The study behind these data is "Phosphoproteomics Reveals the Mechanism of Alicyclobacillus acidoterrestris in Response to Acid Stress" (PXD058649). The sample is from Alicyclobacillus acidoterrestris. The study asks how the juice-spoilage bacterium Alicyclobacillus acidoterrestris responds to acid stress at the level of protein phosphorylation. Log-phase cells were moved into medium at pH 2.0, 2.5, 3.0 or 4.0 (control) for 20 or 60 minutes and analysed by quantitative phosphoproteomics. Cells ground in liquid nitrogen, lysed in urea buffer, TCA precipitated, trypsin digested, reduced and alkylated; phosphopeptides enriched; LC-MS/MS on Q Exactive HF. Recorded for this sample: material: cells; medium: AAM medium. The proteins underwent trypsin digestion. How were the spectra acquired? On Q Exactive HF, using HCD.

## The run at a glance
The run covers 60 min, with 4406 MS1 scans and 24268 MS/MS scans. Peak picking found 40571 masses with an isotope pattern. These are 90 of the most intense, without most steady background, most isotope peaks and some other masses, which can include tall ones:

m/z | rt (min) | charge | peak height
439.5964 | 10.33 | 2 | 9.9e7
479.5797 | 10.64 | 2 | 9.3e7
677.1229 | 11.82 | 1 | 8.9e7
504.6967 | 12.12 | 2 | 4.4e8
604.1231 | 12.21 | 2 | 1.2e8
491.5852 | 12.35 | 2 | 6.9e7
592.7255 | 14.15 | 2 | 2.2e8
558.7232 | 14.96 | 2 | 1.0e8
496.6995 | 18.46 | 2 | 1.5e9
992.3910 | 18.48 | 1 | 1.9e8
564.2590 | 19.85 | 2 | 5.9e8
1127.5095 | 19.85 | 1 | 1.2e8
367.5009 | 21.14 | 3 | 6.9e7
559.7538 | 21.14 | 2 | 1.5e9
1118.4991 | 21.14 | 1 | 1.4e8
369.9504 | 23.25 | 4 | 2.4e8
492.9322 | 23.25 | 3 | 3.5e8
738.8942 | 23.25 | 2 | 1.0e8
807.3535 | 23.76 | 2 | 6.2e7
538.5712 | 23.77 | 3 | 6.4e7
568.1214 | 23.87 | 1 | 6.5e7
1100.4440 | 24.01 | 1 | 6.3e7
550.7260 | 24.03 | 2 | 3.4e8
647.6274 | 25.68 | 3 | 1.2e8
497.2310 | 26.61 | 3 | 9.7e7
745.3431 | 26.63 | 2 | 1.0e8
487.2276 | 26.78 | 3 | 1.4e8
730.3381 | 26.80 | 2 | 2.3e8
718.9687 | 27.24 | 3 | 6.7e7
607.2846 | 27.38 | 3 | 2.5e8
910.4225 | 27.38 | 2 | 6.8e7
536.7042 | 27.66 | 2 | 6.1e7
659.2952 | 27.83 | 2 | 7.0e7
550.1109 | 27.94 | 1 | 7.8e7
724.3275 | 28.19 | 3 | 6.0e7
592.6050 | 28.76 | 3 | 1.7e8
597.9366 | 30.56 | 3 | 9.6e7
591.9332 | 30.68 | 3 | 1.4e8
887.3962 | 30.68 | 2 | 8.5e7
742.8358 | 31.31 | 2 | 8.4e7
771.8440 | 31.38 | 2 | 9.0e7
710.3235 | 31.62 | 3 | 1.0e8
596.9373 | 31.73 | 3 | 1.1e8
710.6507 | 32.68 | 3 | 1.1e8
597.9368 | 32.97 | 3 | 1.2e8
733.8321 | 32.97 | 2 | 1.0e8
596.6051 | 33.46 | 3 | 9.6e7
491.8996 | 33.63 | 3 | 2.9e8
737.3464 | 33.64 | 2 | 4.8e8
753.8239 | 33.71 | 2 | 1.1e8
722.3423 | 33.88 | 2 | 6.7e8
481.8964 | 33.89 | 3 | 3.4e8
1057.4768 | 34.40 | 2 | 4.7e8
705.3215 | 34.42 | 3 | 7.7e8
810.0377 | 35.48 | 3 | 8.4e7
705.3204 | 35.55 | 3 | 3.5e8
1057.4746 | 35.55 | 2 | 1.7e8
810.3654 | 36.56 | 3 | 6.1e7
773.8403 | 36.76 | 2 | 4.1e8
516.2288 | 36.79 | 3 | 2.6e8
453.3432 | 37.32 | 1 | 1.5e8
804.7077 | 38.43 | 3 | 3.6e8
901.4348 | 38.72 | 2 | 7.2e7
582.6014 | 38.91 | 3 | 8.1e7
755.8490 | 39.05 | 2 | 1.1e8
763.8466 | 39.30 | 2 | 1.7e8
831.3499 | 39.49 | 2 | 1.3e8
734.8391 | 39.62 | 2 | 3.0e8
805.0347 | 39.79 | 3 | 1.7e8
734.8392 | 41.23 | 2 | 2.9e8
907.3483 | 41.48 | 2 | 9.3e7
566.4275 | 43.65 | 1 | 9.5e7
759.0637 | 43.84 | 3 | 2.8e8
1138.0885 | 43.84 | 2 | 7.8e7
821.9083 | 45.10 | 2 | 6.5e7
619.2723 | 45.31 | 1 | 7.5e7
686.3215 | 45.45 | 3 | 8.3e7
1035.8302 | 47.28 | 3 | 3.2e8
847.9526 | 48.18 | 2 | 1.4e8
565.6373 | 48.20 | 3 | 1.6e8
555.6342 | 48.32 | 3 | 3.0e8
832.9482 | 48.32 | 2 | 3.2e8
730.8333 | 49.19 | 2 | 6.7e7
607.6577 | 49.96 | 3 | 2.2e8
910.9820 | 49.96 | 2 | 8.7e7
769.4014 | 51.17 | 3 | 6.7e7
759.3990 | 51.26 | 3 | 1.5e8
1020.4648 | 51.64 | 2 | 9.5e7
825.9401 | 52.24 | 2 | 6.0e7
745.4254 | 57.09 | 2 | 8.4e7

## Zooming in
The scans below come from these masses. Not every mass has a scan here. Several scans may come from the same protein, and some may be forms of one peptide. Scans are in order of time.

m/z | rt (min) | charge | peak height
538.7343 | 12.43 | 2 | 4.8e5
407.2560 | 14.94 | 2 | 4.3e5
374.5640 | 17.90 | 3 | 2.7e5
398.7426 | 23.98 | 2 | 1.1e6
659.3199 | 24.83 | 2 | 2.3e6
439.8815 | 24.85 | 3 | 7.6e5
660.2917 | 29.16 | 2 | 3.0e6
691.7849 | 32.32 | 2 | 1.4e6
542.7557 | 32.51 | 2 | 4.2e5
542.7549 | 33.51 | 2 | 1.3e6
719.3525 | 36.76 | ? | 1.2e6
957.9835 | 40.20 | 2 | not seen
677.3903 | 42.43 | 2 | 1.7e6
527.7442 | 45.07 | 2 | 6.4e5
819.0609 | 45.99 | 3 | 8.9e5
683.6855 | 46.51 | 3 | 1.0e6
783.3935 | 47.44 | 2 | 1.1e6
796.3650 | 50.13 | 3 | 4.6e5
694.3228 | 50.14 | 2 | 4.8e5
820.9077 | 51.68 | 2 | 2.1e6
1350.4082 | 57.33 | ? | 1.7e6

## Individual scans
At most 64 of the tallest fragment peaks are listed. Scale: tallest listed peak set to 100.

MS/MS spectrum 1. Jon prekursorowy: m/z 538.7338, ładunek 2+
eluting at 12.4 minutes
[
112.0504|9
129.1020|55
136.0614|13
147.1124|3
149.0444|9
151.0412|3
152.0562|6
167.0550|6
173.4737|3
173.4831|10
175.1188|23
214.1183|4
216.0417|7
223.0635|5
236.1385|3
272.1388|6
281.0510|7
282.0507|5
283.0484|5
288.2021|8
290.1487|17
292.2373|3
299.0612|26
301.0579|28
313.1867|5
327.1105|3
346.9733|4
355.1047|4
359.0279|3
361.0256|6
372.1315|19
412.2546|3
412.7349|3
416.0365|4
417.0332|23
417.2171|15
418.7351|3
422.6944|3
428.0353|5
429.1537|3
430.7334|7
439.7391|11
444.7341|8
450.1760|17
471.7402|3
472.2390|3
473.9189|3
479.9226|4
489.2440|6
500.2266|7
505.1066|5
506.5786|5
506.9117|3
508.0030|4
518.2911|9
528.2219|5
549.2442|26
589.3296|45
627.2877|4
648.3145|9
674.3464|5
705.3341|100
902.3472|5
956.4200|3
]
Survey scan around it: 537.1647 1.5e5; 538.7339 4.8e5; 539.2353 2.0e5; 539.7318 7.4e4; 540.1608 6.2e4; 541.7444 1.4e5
Likeliest peptide: Y[Phospho]KGVVC[Carbamidomethyl]DR, 99%
Protein: DNA-directed RNA polymerase subunit beta' (rpoC, T0BPF4)
What each peak is: y6 = 705.3341, y4 = 549.2442, y1 = 175.1188, b2 = 372.1315, y3 = 450.1760, y2 = 290.1487, y7 2+ = 417.2171, y5 = 648.3145, a4 = 500.2266, a1 = 216.0417, b7 = 902.3472, b4 = 528.2219, b2-NH3 = 355.1047, b5 = 627.2877, b3 = 429.1537

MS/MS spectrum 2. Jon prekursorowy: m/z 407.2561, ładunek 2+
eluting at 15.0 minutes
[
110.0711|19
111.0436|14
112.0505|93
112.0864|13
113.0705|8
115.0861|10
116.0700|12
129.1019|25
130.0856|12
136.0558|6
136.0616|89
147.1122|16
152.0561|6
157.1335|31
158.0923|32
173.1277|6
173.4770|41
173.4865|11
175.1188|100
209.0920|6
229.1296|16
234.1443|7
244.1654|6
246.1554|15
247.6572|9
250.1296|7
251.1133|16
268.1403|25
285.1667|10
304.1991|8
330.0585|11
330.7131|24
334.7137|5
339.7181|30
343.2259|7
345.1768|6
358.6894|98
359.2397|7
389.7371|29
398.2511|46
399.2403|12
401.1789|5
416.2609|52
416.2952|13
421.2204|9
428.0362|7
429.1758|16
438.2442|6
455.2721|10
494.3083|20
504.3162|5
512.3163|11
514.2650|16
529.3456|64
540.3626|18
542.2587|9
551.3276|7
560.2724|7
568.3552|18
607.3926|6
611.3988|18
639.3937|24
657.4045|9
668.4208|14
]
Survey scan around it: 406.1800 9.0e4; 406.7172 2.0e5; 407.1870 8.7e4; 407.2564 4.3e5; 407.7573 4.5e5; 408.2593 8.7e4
Likeliest peptide: QRIGIAR, 98%
Protein: Dipeptide ABC transporter ATP-binding protein (K1I37_08295, T0D9T0)
What each peak is: y1 = 175.1188, y5 = 529.3456, y4 = 416.2609, b3 = 398.2511, y1-NH3 = 158.0923, b2-NH3 = 268.1403, b6 = 639.3937, a5 = 540.3626, b5 = 568.3552, a6 = 611.3988, y2-NH3 = 229.1296, y2 = 246.1554, y6-NH3 = 668.4208, imm. R-NH3 = 112.0864, y5-NH3 = 512.3163, b4 = 455.2721, b2 = 285.1667, y3 = 359.2397, b5-NH3 = 551.3276, y6 2+ = 343.2259, b4-NH3 = 438.2442, y6-NH3 2+ = 334.7137

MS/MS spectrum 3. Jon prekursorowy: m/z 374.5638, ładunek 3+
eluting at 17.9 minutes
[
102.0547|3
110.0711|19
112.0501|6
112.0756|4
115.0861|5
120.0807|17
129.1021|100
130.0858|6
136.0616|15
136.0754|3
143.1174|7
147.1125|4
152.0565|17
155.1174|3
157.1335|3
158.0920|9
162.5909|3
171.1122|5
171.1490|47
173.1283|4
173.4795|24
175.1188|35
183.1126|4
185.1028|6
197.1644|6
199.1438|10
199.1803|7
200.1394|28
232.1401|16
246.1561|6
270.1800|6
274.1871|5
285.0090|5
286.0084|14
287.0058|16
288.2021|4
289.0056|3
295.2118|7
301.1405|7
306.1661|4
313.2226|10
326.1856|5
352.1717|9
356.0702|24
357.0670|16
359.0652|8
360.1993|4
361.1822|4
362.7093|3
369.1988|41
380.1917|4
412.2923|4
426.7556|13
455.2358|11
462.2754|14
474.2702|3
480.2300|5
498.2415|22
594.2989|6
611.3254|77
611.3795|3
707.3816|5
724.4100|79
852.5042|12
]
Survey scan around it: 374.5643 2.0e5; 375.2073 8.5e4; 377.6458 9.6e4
Likeliest peptide: VVAKILEHGR, 99%
Protein: Large ribosomal subunit protein bL21 (rplU, T0BY32)
What each peak is: y6 = 724.4100, y5 = 611.3254, a2 = 171.1490, y3 = 369.1988, y1 = 175.1188, internal-AK = 200.1394, y4 = 498.2415, imm. H = 110.0711, y2 = 232.1401, y8 2+ = 462.2754, y7 2+ = 426.7556, y7 = 852.5042, internal-AKI = 313.2226, b2 = 199.1438, y3-NH3 = 352.1717, y1-NH3 = 158.0920, internal-VA-CO = 143.1174, y3 2+ = 185.1028, y5-NH3 = 594.2989, b3 = 270.1800, y6-NH3 = 707.3816, internal-VA = 171.1122, y4-H2O = 480.2300, internal-LEH = 380.1917, y5 2+ = 306.1661, internal-VAKI = 412.2923, imm. E = 102.0547, y6 2+ = 362.7093

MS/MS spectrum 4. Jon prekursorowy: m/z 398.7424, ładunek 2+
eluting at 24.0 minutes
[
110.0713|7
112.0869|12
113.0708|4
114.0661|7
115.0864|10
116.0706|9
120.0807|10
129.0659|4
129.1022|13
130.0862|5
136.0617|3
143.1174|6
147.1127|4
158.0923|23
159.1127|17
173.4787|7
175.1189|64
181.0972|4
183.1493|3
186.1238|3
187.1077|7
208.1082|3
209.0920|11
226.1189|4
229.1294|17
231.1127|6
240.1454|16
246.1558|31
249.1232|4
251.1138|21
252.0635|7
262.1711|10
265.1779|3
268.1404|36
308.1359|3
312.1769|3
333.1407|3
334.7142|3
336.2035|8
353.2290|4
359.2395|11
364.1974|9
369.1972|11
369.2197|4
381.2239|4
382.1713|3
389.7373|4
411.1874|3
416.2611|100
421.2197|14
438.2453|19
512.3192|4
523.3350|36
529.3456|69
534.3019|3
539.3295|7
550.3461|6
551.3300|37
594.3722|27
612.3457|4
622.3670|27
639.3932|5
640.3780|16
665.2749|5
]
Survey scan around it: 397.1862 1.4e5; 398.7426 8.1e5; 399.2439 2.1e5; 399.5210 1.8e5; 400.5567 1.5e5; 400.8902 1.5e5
Relative to scan 2, this peptide measures about 17.03 Da lighter. The peaks in common include scan 2's y1, y2, y3, y4 and y5. Shifted by that mass: scan 2's b2 to 268.1404, b3 to 381.2239, b4 to 438.2453, b5 to 551.3300, b6 to 622.3670.
Likeliest peptide: [Gln->pyro-Glu]-QRIGIAR, 95%
Protein: Dipeptide ABC transporter ATP-binding protein (K1I37_08295, T0D9T0)
What each peak is: y4 = 416.2611, y5 = 529.3456, y1 = 175.1189, b5 = 551.3300, a5 = 523.3350, b2 = 268.1404, y2 = 246.1558, a6 = 594.3722, b6 = 622.3670, y1-NH3 = 158.0923, b2-NH3 = 251.1138, b4 = 438.2453, y2-NH3 = 229.1294, a2 = 240.1454, b4-NH3 = 421.2197, imm. R-NH3 = 112.0869, y3 = 359.2395, b3-NH3 = 364.1974, b3 = 381.2239, parent-H2O 2+ = 389.7373, y5-NH3 = 512.3192, a3 = 353.2290, y6-NH3 2+ = 334.7142, b5-NH3 = 534.3019, y5 2+ = 265.1779

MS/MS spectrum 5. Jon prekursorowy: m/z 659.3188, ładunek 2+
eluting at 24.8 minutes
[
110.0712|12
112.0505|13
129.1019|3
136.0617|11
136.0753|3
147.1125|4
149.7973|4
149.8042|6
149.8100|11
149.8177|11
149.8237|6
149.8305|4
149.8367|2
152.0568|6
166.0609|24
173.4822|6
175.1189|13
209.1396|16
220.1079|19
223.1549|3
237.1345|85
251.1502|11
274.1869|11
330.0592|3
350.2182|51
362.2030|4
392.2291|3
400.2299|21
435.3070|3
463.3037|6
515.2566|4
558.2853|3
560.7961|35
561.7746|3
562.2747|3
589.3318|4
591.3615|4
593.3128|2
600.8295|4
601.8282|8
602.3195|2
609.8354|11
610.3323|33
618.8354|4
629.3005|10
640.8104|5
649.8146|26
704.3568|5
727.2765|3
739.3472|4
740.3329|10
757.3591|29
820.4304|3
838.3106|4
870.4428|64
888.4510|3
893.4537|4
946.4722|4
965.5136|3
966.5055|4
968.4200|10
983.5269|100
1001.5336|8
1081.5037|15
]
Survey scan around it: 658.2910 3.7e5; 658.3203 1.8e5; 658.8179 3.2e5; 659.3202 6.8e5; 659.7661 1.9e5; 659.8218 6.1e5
Likeliest peptide: VHLIQNDGS[Phospho]VR, 99%
Protein: Large ribosomal subunit protein bL21 (rplU, T0BY32)
What each peak is: y9-H3PO4 = 983.5269, b2 = 237.1345, y8-H3PO4 = 870.4428, b3 = 350.2182, y10-H3PO4 2+ = 560.7961, parent-H3PO4 2+ = 610.3323, y7-H3PO4 = 757.3591, y4-H3PO4 = 400.2299, a2 = 209.1396, y9 = 1081.5037, y1 = 175.1189, imm. H = 110.0712, y2 = 274.1869, internal-HL = 251.1502, y6-H3PO4 = 629.3005, y8 = 968.4200, b4 = 463.3037, y7-NH3 = 838.3106, y5-H3PO4 = 515.2566, b5 = 591.3615, b9-H3PO4 = 946.4722, internal-HL-CO = 223.1549, y6 = 727.2765, a4 = 435.3070, b7 = 820.4304

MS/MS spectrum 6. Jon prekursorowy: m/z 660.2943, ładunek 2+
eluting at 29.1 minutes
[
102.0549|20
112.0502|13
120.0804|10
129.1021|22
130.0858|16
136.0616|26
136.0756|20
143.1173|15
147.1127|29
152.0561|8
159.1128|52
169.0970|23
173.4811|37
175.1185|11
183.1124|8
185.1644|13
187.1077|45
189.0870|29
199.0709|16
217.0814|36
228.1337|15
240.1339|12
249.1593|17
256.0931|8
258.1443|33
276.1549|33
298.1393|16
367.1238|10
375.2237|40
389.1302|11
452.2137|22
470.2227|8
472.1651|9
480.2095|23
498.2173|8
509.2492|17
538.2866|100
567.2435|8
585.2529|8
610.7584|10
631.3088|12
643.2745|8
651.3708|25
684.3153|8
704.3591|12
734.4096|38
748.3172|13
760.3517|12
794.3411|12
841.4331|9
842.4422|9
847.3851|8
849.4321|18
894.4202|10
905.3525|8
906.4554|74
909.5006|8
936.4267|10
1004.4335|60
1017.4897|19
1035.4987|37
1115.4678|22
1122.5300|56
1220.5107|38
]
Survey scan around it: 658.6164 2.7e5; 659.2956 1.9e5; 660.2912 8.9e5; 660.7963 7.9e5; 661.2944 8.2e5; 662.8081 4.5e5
Likeliest peptide: VSEGDT[Phospho]IYVEK, 99%
Protein: Large ribosomal subunit protein bL21 (rplU, T0BY32)
What each peak is: y4 = 538.2866, y8-H3PO4 = 906.4554, y8 = 1004.4335, y10-H3PO4 = 1122.5300, a2 = 159.1128, b2 = 187.1077, y3 = 375.2237, y6-H3PO4 = 734.4096, y10 = 1220.5107, y9-H3PO4 = 1035.4987, internal-SE = 217.0814, y2-H2O = 258.1443, y2 = 276.1549, internal-SE-CO = 189.0870, y1 = 147.1127, y5 = 651.3708, b2-H2O = 169.0970, y1-H2O = 129.1021, y9-H2O = 1115.4678, imm. Y = 136.0756, imm. E = 102.0549, y7-H3PO4 = 849.4321, b3-H2O = 298.1393, y1-NH3 = 130.0858, internal-SE-H2O = 199.0709, internal-SEGD = 389.1302, y10 2+ = 610.7584, b7-H3PO4 = 684.3153, y9 2+ = 567.2435, b8-H3PO4 = 847.3851

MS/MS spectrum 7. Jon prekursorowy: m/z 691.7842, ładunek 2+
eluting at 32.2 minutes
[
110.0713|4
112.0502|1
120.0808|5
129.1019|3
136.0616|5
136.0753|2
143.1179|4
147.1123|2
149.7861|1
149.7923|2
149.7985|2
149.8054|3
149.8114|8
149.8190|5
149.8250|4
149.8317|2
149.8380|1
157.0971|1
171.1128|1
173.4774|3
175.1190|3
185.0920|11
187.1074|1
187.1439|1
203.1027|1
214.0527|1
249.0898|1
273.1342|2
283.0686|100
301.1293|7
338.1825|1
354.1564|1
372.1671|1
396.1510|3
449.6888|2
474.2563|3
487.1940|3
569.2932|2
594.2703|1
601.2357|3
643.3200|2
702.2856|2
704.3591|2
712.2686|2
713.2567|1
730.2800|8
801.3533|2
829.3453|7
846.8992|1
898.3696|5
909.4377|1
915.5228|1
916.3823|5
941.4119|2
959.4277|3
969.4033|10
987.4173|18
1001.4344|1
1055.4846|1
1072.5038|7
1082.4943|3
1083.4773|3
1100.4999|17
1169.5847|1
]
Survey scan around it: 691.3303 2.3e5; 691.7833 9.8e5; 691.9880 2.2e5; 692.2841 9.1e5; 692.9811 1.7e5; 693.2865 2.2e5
Likeliest peptide: HYADNEVSALPS[Phospho], 99%
Protein: Restriction endonuclease subunit S (K1I37_00430, T0C476)
What each peak is: y2 = 283.0686, b9 = 987.4173, b10 = 1100.4999, y2-H3PO4 = 185.0920, b9-H2O = 969.4033, b6 = 730.2800, b7 = 829.3453, b2 = 301.1293, a10 = 1072.5038, b8 = 916.3823, b8-H2O = 898.3696, imm. H = 110.0713, a9 = 959.4277, y3 = 396.1510, b5 = 601.2357, b10-NH3 = 1083.4773, b4 = 487.1940, b10-H2O = 1082.4943, a7 = 801.3533, a2 = 273.1342, a6 = 702.2856, b6-H2O = 712.2686, imm. Y = 136.0753, b8-H2O 2+ = 449.6888, b3 = 372.1671, internal-VS = 187.1074, b3-H2O = 354.1564, b6-NH3 = 713.2567

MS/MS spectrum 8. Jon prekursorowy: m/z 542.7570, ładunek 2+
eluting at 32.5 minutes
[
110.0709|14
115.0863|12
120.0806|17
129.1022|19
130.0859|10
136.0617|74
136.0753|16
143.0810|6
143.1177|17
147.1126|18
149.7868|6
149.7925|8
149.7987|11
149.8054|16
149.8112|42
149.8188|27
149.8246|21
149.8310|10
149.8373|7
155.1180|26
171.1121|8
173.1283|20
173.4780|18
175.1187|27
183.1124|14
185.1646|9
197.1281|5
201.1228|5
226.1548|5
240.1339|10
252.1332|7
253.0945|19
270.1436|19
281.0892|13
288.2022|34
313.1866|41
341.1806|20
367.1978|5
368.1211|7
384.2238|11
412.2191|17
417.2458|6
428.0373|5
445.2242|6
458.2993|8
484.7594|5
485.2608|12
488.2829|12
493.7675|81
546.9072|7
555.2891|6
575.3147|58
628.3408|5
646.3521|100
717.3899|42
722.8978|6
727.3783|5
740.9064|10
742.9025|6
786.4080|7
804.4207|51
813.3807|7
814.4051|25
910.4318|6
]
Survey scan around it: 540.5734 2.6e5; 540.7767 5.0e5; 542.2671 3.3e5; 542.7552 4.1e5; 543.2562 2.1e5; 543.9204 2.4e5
Likeliest peptide: S[Phospho]LSAASAELR, 98%
Protein: Flagellar protein (K1I37_19555, A0A9E6ZKY0)
What each peak is: y6 = 646.3521, parent-H3PO4 2+ = 493.7675, y5 = 575.3147, y8 = 804.4207, y7 = 717.3899, y2 = 288.2022, y1 = 175.1187, internal-LS-CO = 173.1283, b4-H3PO4 = 341.1806, a2 = 253.0945, b3-H3PO4 = 270.1436, b5-H3PO4 = 412.2191, b2-H3PO4 = 183.1124, b2 = 281.0892, y4 = 488.2829, internal-AA-CO = 115.0863, b3 = 368.1211, y8-H2O = 786.4080, internal-AA = 143.0810, y3 = 417.2458, internal-LS = 201.1228, y6-H2O = 628.3408

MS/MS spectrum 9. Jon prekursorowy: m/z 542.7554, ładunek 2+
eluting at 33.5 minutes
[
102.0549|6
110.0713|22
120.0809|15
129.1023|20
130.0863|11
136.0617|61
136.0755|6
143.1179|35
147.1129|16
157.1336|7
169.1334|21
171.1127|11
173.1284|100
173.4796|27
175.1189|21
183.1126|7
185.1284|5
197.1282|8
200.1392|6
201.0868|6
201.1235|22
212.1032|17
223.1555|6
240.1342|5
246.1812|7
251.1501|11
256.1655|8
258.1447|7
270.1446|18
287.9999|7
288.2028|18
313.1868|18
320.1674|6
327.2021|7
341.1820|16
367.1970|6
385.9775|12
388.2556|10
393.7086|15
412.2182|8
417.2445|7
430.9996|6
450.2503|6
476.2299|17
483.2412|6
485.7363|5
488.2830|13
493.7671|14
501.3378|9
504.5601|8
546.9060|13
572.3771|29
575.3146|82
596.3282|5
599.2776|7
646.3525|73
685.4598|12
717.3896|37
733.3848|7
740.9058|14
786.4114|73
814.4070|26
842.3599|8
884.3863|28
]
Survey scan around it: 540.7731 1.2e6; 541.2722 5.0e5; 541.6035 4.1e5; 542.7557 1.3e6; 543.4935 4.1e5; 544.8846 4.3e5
Same precursor as scan 8. A modification may sit on another residue here, which would move the fragments between the two sites. The peaks in common include that scan's y1, y2, y3, y4, y5, y6 and y7.
Likeliest peptide: SLS[Phospho]AASAELR, 99%
Protein: Flagellar protein (K1I37_19555, A0A9E6ZKY0)
What each peak is: a2 = 173.1284, y5 = 575.3146, y6 = 646.3525, y8-H3PO4 = 786.4114, y7 = 717.3896, y8 = 884.3863, b2 = 201.1235, y1 = 175.1189, b3-H3PO4 = 270.1446, y2 = 288.2028, b4-H3PO4 = 341.1820, y8-H3PO4 2+ = 393.7086, parent-H3PO4 2+ = 493.7671, y4 = 488.2830, b5-H3PO4 = 412.2182, b2-H2O = 183.1126, y3 = 417.2445, internal-AE = 201.0868, y9-H3PO4 2+ = 450.2503, imm. E = 102.0549

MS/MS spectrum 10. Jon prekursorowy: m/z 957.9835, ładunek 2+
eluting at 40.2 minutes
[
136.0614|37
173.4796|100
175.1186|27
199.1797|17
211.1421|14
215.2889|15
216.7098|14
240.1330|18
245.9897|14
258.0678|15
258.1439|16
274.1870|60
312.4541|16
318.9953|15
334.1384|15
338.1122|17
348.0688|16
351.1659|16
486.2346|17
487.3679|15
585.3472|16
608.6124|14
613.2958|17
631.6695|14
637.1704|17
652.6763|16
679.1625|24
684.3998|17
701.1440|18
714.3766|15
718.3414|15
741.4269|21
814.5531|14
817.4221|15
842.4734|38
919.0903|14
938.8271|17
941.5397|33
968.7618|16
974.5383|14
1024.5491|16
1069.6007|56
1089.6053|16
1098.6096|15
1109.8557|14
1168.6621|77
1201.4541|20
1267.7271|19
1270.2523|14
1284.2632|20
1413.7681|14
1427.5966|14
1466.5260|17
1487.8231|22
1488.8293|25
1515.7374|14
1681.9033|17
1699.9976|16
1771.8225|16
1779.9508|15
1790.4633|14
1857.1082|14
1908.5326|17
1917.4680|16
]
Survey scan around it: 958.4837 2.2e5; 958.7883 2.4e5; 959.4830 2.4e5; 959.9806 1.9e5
Likeliest peptide: MS[Phospho]KGYVVQVTGPVVDVR at M+1, 98%
Protein: ATP synthase subunit beta (atpD, T0BYW2)
What each peak is: y11 = 1168.6621, y2 = 274.1870, y10 = 1069.6007, y8 = 842.4734, y9 = 941.5397, y1 = 175.1186, y14 13C = 1488.8293, y14 = 1487.8231, y7 = 741.4269, y12 = 1267.7271, internal-VTG-H2O = 240.1330, y6 = 684.3998, internal-VTG = 258.1439, b14-H3PO4 2+ = 714.3766, y13-NH3 = 1413.7681

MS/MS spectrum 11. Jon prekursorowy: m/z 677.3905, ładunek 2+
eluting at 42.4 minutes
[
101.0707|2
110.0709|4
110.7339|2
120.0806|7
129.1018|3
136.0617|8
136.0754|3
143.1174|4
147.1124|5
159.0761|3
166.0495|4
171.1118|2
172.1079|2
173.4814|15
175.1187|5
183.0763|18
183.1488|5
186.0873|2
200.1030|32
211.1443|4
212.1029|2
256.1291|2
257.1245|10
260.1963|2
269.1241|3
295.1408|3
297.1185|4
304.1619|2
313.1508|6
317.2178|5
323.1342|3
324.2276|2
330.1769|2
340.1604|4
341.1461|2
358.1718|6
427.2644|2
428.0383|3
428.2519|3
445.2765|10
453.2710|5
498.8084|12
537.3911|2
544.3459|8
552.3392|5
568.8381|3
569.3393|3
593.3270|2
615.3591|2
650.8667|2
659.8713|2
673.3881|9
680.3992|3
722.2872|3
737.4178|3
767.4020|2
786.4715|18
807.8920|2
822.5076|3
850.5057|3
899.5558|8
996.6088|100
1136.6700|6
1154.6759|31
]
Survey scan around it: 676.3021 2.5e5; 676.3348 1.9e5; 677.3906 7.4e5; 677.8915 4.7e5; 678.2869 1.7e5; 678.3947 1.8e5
Likeliest peptide: AQGTPLLEVQGLK, 99%
Protein: Dipeptide ABC transporter ATP-binding protein (K1I37_08295, T0D9T0)
What each peak is: y9 = 996.6088, b2 = 200.1030, y11 = 1154.6759, b2-NH3 = 183.0763, y7 = 786.4715, y9 2+ = 498.8084, y4 = 445.2765, b3 = 257.1245, y6 = 673.3881, y5 = 544.3459, y8 = 899.5558, y11-H2O = 1136.6700, b4 = 358.1718, internal-PLLE = 453.2710, internal-PL-CO = 183.1488, internal-PLLEV = 552.3392, y1 = 147.1124, y3 = 317.2178, internal-GL-CO = 143.1174, internal-PL = 211.1443, b4-H2O = 340.1604, y11-H2O 2+ 13C = 569.3393, y11-H2O 2+ = 568.8381, y4-NH3 = 428.2519, internal-GT = 159.0761, y1-H2O = 129.1018, internal-PLLEVQ = 680.3992, y4-H2O = 427.2644, b4-NH3 = 341.1461, internal-GTP = 256.1291, internal-PLL = 324.2276, internal-GL = 171.1118, internal-QG = 186.0873, a4 = 330.1769, y2 = 260.1963, a2 = 172.1079, imm. Q = 101.0707

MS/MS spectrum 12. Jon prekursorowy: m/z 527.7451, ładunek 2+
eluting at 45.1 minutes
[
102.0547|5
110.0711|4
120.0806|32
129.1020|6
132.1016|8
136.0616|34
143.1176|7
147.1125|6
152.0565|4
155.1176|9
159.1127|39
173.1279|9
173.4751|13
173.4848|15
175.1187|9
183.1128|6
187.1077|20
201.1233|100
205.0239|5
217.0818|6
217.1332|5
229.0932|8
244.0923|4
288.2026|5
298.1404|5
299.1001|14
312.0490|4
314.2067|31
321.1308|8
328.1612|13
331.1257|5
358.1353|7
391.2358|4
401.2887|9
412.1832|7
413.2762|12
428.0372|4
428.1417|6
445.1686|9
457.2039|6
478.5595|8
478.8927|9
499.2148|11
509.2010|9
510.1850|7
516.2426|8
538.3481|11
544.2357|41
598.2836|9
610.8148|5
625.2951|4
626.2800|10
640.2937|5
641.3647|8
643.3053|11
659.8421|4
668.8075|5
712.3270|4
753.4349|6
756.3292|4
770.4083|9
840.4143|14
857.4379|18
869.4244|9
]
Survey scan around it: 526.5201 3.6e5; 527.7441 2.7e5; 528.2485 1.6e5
Likeliest peptide: VSENNVIS[Phospho]I, 99%
Protein: Acetolactate synthase small subunit (ilvN, T0BXI6)
What each peak is: y2-H3PO4 = 201.1233, b5 = 544.2357, a2 = 159.1127, y3-H3PO4 = 314.2067, b2 = 187.1077, y8-H3PO4 = 857.4379, y2 = 299.1001, internal-NNV = 328.1612, y4-H3PO4 = 413.2762, b6 = 643.3053, b6-NH3 = 626.2800, internal-SENN = 445.1686, y7-H3PO4 = 770.4083, a5 = 516.2426, y1 = 132.1016, y6-H3PO4 = 641.3647, internal-NN = 229.0932, internal-ENN = 358.1353, y3 = 412.1832, internal-SE = 217.0818, internal-ENNV = 457.2039, b3-H2O = 298.1404, internal-SEN = 331.1257, imm. E = 102.0547, internal-EN = 244.0923, y5 = 625.2951

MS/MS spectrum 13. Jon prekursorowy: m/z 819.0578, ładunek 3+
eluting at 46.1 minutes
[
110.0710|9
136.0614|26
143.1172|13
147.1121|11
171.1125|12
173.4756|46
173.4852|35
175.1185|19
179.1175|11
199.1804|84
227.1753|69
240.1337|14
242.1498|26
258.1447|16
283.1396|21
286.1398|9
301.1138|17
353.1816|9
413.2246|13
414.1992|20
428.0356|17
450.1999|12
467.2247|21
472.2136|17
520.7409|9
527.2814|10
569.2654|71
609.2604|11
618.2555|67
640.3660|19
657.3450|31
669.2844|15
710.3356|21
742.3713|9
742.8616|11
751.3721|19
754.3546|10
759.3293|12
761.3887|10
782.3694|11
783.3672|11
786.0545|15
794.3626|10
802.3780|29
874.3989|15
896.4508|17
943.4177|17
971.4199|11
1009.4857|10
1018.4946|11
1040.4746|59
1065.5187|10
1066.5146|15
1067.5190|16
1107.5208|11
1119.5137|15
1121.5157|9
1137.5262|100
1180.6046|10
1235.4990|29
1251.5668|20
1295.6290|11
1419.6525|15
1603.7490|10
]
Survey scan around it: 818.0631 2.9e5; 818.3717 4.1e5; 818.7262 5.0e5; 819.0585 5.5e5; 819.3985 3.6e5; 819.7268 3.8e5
Likeliest peptide: IILQGDLPSPANPPS[Phospho]GC[Carbamidomethyl]PFHTR at M+1, 99%
Protein: Dipeptide ABC transporter ATP-binding protein (K1I37_08295, T0D9T0)
What each peak is: y10-H3PO4 = 1137.5262, a2 = 199.1804, y10-H3PO4 2+ = 569.2654, b2 = 227.1753, y10 2+ = 618.2555, y9-H3PO4 = 1040.4746, y5 = 657.3450, y10 = 1235.4990, y15-H3PO4 2+ = 802.3780, internal-LQ = 242.1498, y13-H3PO4 2+ = 710.3356, internal-PAN = 283.1396, internal-PSPAN = 467.2247, internal-LQGD = 414.1992, y11-H3PO4 = 1251.5668, y1 = 175.1185, b6 = 640.3660, internal-QGD = 301.1138, y8-H3PO4 2+ = 472.2136, y8-H3PO4 = 943.4177, y7 = 874.3989, y13-H3PO4 = 1419.6525, y3 = 413.2246, y13 2+ = 759.3293, y20-H3PO4 2+ = 1065.5187, y15-H3PO4 = 1603.7490, internal-PSPA = 353.1816, imm. H = 110.0710, y9-H3PO4 2+ = 520.7409, internal-GDL = 286.1398

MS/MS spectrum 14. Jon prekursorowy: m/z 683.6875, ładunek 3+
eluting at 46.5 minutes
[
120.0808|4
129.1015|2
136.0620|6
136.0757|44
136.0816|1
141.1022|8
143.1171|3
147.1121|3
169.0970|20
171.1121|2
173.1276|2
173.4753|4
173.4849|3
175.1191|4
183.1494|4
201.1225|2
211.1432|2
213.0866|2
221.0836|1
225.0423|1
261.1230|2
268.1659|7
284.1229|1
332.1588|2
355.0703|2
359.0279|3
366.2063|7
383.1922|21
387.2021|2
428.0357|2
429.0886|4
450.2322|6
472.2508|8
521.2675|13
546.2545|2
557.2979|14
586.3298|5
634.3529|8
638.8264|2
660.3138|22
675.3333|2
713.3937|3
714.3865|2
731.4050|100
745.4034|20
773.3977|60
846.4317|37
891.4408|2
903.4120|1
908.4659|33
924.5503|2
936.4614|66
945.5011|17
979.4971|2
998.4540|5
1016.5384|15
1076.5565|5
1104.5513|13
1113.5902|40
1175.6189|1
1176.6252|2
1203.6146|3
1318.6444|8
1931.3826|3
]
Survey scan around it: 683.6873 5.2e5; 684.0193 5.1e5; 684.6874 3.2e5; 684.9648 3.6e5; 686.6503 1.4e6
Likeliest peptide: RISDMGLYPAVDPLASTSR, 99%
Protein: ATP synthase subunit beta (atpD, T0BYW2)
What each peak is: y7 = 731.4050, b8 = 936.4614, b7 = 773.3977, imm. Y = 136.0757, y11 = 1113.5902, y8 = 846.4317, a8 = 908.4659, b6 = 660.3138, internal-PAVD = 383.1922, internal-PA = 169.0970, a7 = 745.4034, y9 = 945.5011, y10 = 1016.5384, y11 2+ = 557.2979, y5 = 521.2675, b10 = 1104.5513, y6 = 634.3529, internal-PA-CO = 141.1022, b12 = 1318.6444, b4 = 472.2508, y7 2+ = 366.2063, internal-PAV = 268.1659, y4 = 450.2322, a10 = 1076.5565, y1 = 175.1191, internal-PL-CO = 183.1494, b11 = 1203.6146, internal-GL-CO = 143.1171, y7-H2O = 713.3937, internal-YPA = 332.1588, internal-PL = 211.1432, b7 2+ = 387.2021, y12 2+ = 638.8264, internal-YP = 261.1230, internal-GL = 171.1121, a11 13C = 1176.6252, internal-IS-CO = 173.1276, internal-DP = 213.0866, internal-IS = 201.1225, a11 = 1175.6189

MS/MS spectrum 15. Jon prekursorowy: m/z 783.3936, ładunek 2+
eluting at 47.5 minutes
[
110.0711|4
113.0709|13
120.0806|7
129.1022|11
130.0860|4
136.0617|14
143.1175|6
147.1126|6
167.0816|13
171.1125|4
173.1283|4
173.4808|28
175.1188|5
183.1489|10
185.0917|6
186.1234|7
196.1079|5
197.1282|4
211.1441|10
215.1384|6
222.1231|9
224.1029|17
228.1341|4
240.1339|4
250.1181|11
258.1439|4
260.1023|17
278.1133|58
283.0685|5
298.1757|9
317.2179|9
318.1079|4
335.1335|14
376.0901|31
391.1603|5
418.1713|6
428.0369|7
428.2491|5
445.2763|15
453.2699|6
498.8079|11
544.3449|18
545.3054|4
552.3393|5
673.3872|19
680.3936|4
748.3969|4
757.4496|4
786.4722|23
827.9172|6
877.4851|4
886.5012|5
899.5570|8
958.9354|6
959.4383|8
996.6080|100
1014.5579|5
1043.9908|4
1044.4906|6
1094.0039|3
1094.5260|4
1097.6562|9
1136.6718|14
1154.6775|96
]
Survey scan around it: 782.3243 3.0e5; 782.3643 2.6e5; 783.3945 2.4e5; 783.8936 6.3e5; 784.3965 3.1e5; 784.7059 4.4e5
Likeliest peptide: MAQGT[Phospho]PLLEVQGLK at M+1, 99%
Protein: Dipeptide ABC transporter ATP-binding protein (K1I37_08295, T0D9T0)
What each peak is: y9 = 996.6080, y7 = 786.4722, y6 = 673.3872, y5 = 544.3449, y4 = 445.2763, y11-H3PO4 = 1136.6718, y1-H2O = 129.1022, y9 2+ = 498.8079, y3 = 317.2179, y8 = 899.5570, internal-PLLE = 453.2699, y1 = 147.1126, internal-PLLEV = 552.3393, y4-NH3 = 428.2491, internal-PLLEVQ = 680.3936, y1-NH3 = 130.0860

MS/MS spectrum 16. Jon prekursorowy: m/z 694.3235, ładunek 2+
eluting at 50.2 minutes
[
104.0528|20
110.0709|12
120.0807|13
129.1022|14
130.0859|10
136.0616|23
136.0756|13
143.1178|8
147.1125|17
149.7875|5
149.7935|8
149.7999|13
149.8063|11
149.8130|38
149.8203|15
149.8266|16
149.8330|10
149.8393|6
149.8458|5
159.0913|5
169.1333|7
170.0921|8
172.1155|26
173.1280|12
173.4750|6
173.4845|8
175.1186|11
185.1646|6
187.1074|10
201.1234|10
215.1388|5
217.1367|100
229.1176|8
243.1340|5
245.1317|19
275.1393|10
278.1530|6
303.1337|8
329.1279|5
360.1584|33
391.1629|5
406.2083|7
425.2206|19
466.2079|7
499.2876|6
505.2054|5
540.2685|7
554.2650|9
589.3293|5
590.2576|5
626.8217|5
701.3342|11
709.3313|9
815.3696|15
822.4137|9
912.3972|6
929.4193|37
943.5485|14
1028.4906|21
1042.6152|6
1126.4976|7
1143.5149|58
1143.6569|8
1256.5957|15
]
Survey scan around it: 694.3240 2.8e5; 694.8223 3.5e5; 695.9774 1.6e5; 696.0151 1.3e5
Likeliest peptide: MLDVNNFEFMK, 99%
Protein: DNA-directed RNA polymerase subunit beta' (rpoC, T0BPF4)
What each peak is: a2 = 217.1367, y9 = 1143.5149, y7 = 929.4193, b3 = 360.1584, y8 = 1028.4906, imm. M = 104.0528, b2 = 245.1317, y3 = 425.2206, y1 = 147.1125, y6 = 815.3696, y10 = 1256.5957, y1-H2O = 129.1022, imm. F = 120.0807, y5 = 701.3342, internal-LD-CO = 201.1234, y1-NH3 = 130.0859, y4 = 554.2650, internal-LD = 229.1176, y9-NH3 = 1126.4976, y7-NH3 = 912.3972, y2 = 278.1530, internal-NFE = 391.1629, internal-NNFE = 505.2054

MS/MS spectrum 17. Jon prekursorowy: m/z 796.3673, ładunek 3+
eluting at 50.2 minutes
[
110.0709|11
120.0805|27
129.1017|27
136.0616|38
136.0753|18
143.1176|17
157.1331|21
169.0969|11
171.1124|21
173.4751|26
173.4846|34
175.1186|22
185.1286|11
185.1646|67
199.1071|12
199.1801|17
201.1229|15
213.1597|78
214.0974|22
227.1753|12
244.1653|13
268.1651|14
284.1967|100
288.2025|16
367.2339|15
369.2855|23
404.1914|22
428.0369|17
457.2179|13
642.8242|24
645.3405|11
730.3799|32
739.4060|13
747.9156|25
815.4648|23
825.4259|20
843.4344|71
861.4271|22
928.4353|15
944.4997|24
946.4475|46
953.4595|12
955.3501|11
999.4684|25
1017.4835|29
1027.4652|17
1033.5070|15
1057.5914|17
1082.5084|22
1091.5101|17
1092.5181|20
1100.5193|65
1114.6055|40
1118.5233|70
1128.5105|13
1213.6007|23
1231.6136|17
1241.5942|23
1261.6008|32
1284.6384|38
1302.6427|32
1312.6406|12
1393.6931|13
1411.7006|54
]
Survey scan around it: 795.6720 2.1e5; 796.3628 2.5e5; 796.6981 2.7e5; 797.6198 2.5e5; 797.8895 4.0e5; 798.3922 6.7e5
Likeliest peptide: MPSAVGYQPT[Phospho]LATEMGQLQER, 15%; alternatively MPSAVGY[Phospho]QPTLATEMGQLQER, 15%; alternatively MPS[Phospho]AVGYQPTLATEMGQLQER, 5%
Protein: ATP synthase subunit beta (atpD, T0BYW2), if the peptide is right
What each peak is (first sequence): y6 = 730.3799, y7 = 861.4271, y1 = 175.1186, y9 13C = 1092.5181, imm. Y = 136.0753, y18-H2O 2+ = 1027.4652, y9 = 1091.5101, y20 2+ = 1128.5105

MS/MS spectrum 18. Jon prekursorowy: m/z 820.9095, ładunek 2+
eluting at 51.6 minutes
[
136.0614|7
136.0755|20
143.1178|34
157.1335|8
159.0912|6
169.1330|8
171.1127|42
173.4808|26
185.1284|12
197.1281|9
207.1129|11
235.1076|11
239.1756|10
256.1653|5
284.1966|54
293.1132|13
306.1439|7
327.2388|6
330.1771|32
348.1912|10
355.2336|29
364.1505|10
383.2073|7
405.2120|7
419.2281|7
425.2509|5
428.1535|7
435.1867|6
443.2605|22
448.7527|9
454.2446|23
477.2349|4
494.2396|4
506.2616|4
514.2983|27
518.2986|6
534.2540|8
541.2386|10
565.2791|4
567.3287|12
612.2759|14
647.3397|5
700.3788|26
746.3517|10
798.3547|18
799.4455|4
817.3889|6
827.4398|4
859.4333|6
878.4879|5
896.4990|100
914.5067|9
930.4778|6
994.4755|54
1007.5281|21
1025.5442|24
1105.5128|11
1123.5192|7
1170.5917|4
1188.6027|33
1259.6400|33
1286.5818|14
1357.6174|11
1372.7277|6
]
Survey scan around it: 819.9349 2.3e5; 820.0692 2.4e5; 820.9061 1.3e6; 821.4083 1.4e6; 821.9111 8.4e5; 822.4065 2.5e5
Likeliest peptide: AVIAYEPVWAIGS[Phospho]GK, 99%
Protein: Triosephosphate isomerase (tpiA, A0A9E6ZG98)
What each peak is: y9-H3PO4 = 896.4990, b3 = 284.1966, y9 = 994.4755, b2 = 171.1127, a2 = 143.1178, y11-H3PO4 = 1188.6027, y12-H3PO4 = 1259.6400, y4-H3PO4 = 330.1771, b4 = 355.2336, y6-H3PO4 = 514.2983, y7-H3PO4 = 700.3788, y10-H3PO4 = 1025.5442, internal-PVWA = 454.2446, y5-H3PO4 = 443.2605, imm. Y = 136.0755, y7 = 798.3547, y11 = 1286.5818, y6 = 612.2759, internal-YE = 293.1132, internal-IA = 185.1284, internal-PVWAI = 567.3287, internal-AY-CO = 207.1129, y10-H2O = 1105.5128, internal-AY = 235.1076, y12 = 1357.6174, y5 = 541.2386, internal-IAY = 348.1912, internal-AYE = 364.1505, internal-PV = 197.1281, y9-H3PO4 2+ = 448.7527, internal-IA-CO = 157.1335, internal-PV-CO = 169.1330, internal-PVW = 383.2073, y4 = 428.1535, y10 = 1123.5192, a4 = 327.2388, y13-H3PO4 = 1372.7277, b5 = 518.2986, imm. W = 159.0912, b6 = 647.3397, y8-H3PO4 = 799.4455, internal-IAYE = 477.2349

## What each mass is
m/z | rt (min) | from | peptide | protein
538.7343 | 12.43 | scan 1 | Y[Phospho]KGVVC[Carbamidomethyl]DR | rpoC
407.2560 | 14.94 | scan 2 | QRIGIAR | Dipeptide ABC transporter ATP-binding protein (T0D9T0)
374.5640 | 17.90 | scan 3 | VVAKILEHGR | rplU
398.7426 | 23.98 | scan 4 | [Gln->pyro-Glu]-QRIGIAR | Dipeptide ABC transporter ATP-binding protein (T0D9T0)
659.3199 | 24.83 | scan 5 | VHLIQNDGS[Phospho]VR | rplU
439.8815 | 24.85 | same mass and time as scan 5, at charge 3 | VHLIQNDGS[Phospho]VR | rplU
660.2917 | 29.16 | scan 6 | VSEGDT[Phospho]IYVEK | rplU
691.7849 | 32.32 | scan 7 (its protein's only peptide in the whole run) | HYADNEVSALPS[Phospho] | Restriction endonuclease subunit S (T0C476) (rests on one peptide)
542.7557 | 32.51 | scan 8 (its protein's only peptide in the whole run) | S[Phospho]LSAASAELR | Flagellar protein (A0A9E6ZKY0) (rests on one peptide)
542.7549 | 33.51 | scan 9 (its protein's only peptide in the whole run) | SLS[Phospho]AASAELR | Flagellar protein (A0A9E6ZKY0) (rests on one peptide)
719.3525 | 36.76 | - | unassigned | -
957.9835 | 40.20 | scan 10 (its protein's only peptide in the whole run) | MS[Phospho]KGYVVQVTGPVVDVR at M+1 | atpD (rests on one peptide)
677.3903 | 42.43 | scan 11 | AQGTPLLEVQGLK | Dipeptide ABC transporter ATP-binding protein (T0D9T0)
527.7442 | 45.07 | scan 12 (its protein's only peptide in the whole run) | VSENNVIS[Phospho]I | ilvN (rests on one peptide)
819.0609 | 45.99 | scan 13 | IILQGDLPSPANPPS[Phospho]GC[Carbamidomethyl]PFHTR at M+1 | Dipeptide ABC transporter ATP-binding protein (T0D9T0)
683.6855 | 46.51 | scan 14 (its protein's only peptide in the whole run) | RISDMGLYPAVDPLASTSR | atpD (rests on one peptide)
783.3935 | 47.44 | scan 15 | MAQGT[Phospho]PLLEVQGLK at M+1 | Dipeptide ABC transporter ATP-binding protein (T0D9T0)
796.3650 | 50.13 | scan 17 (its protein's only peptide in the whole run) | MPSAVGYQPT[Phospho]LATEMGQLQER (only a guess) | atpD, if the peptide is right (rests on one peptide)
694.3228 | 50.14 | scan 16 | MLDVNNFEFMK | rpoC
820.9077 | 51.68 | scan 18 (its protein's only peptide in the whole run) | AVIAYEPVWAIGS[Phospho]GK | tpiA (rests on one peptide)
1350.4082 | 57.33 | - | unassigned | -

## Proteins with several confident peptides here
- Scans 1 and 16: 2 peptides of DNA-directed RNA polymerase subunit beta' (rpoC, T0BPF4). These scans cover residues 1-11 and 70-77 of its 1215 residues.
- Scans 2, 4, 11, 13 and 15: 4 peptides of Dipeptide ABC transporter ATP-binding protein (K1I37_08295, T0D9T0). These scans cover residues 1-14, 164-170 and 273-294 of its 323 residues.
- Scans 3, 5 and 6: 3 peptides of Large ribosomal subunit protein bL21 (rplU, T0BY32). These scans cover residues 14-24, 38-48 and 59-68 of its 103 residues.
- Scans 10 and 14: 2 peptides of ATP synthase subunit beta (atpD, T0BYW2). These scans cover residues 1-17 and 329-347 of its 468 residues. Scan 17 may belong here too.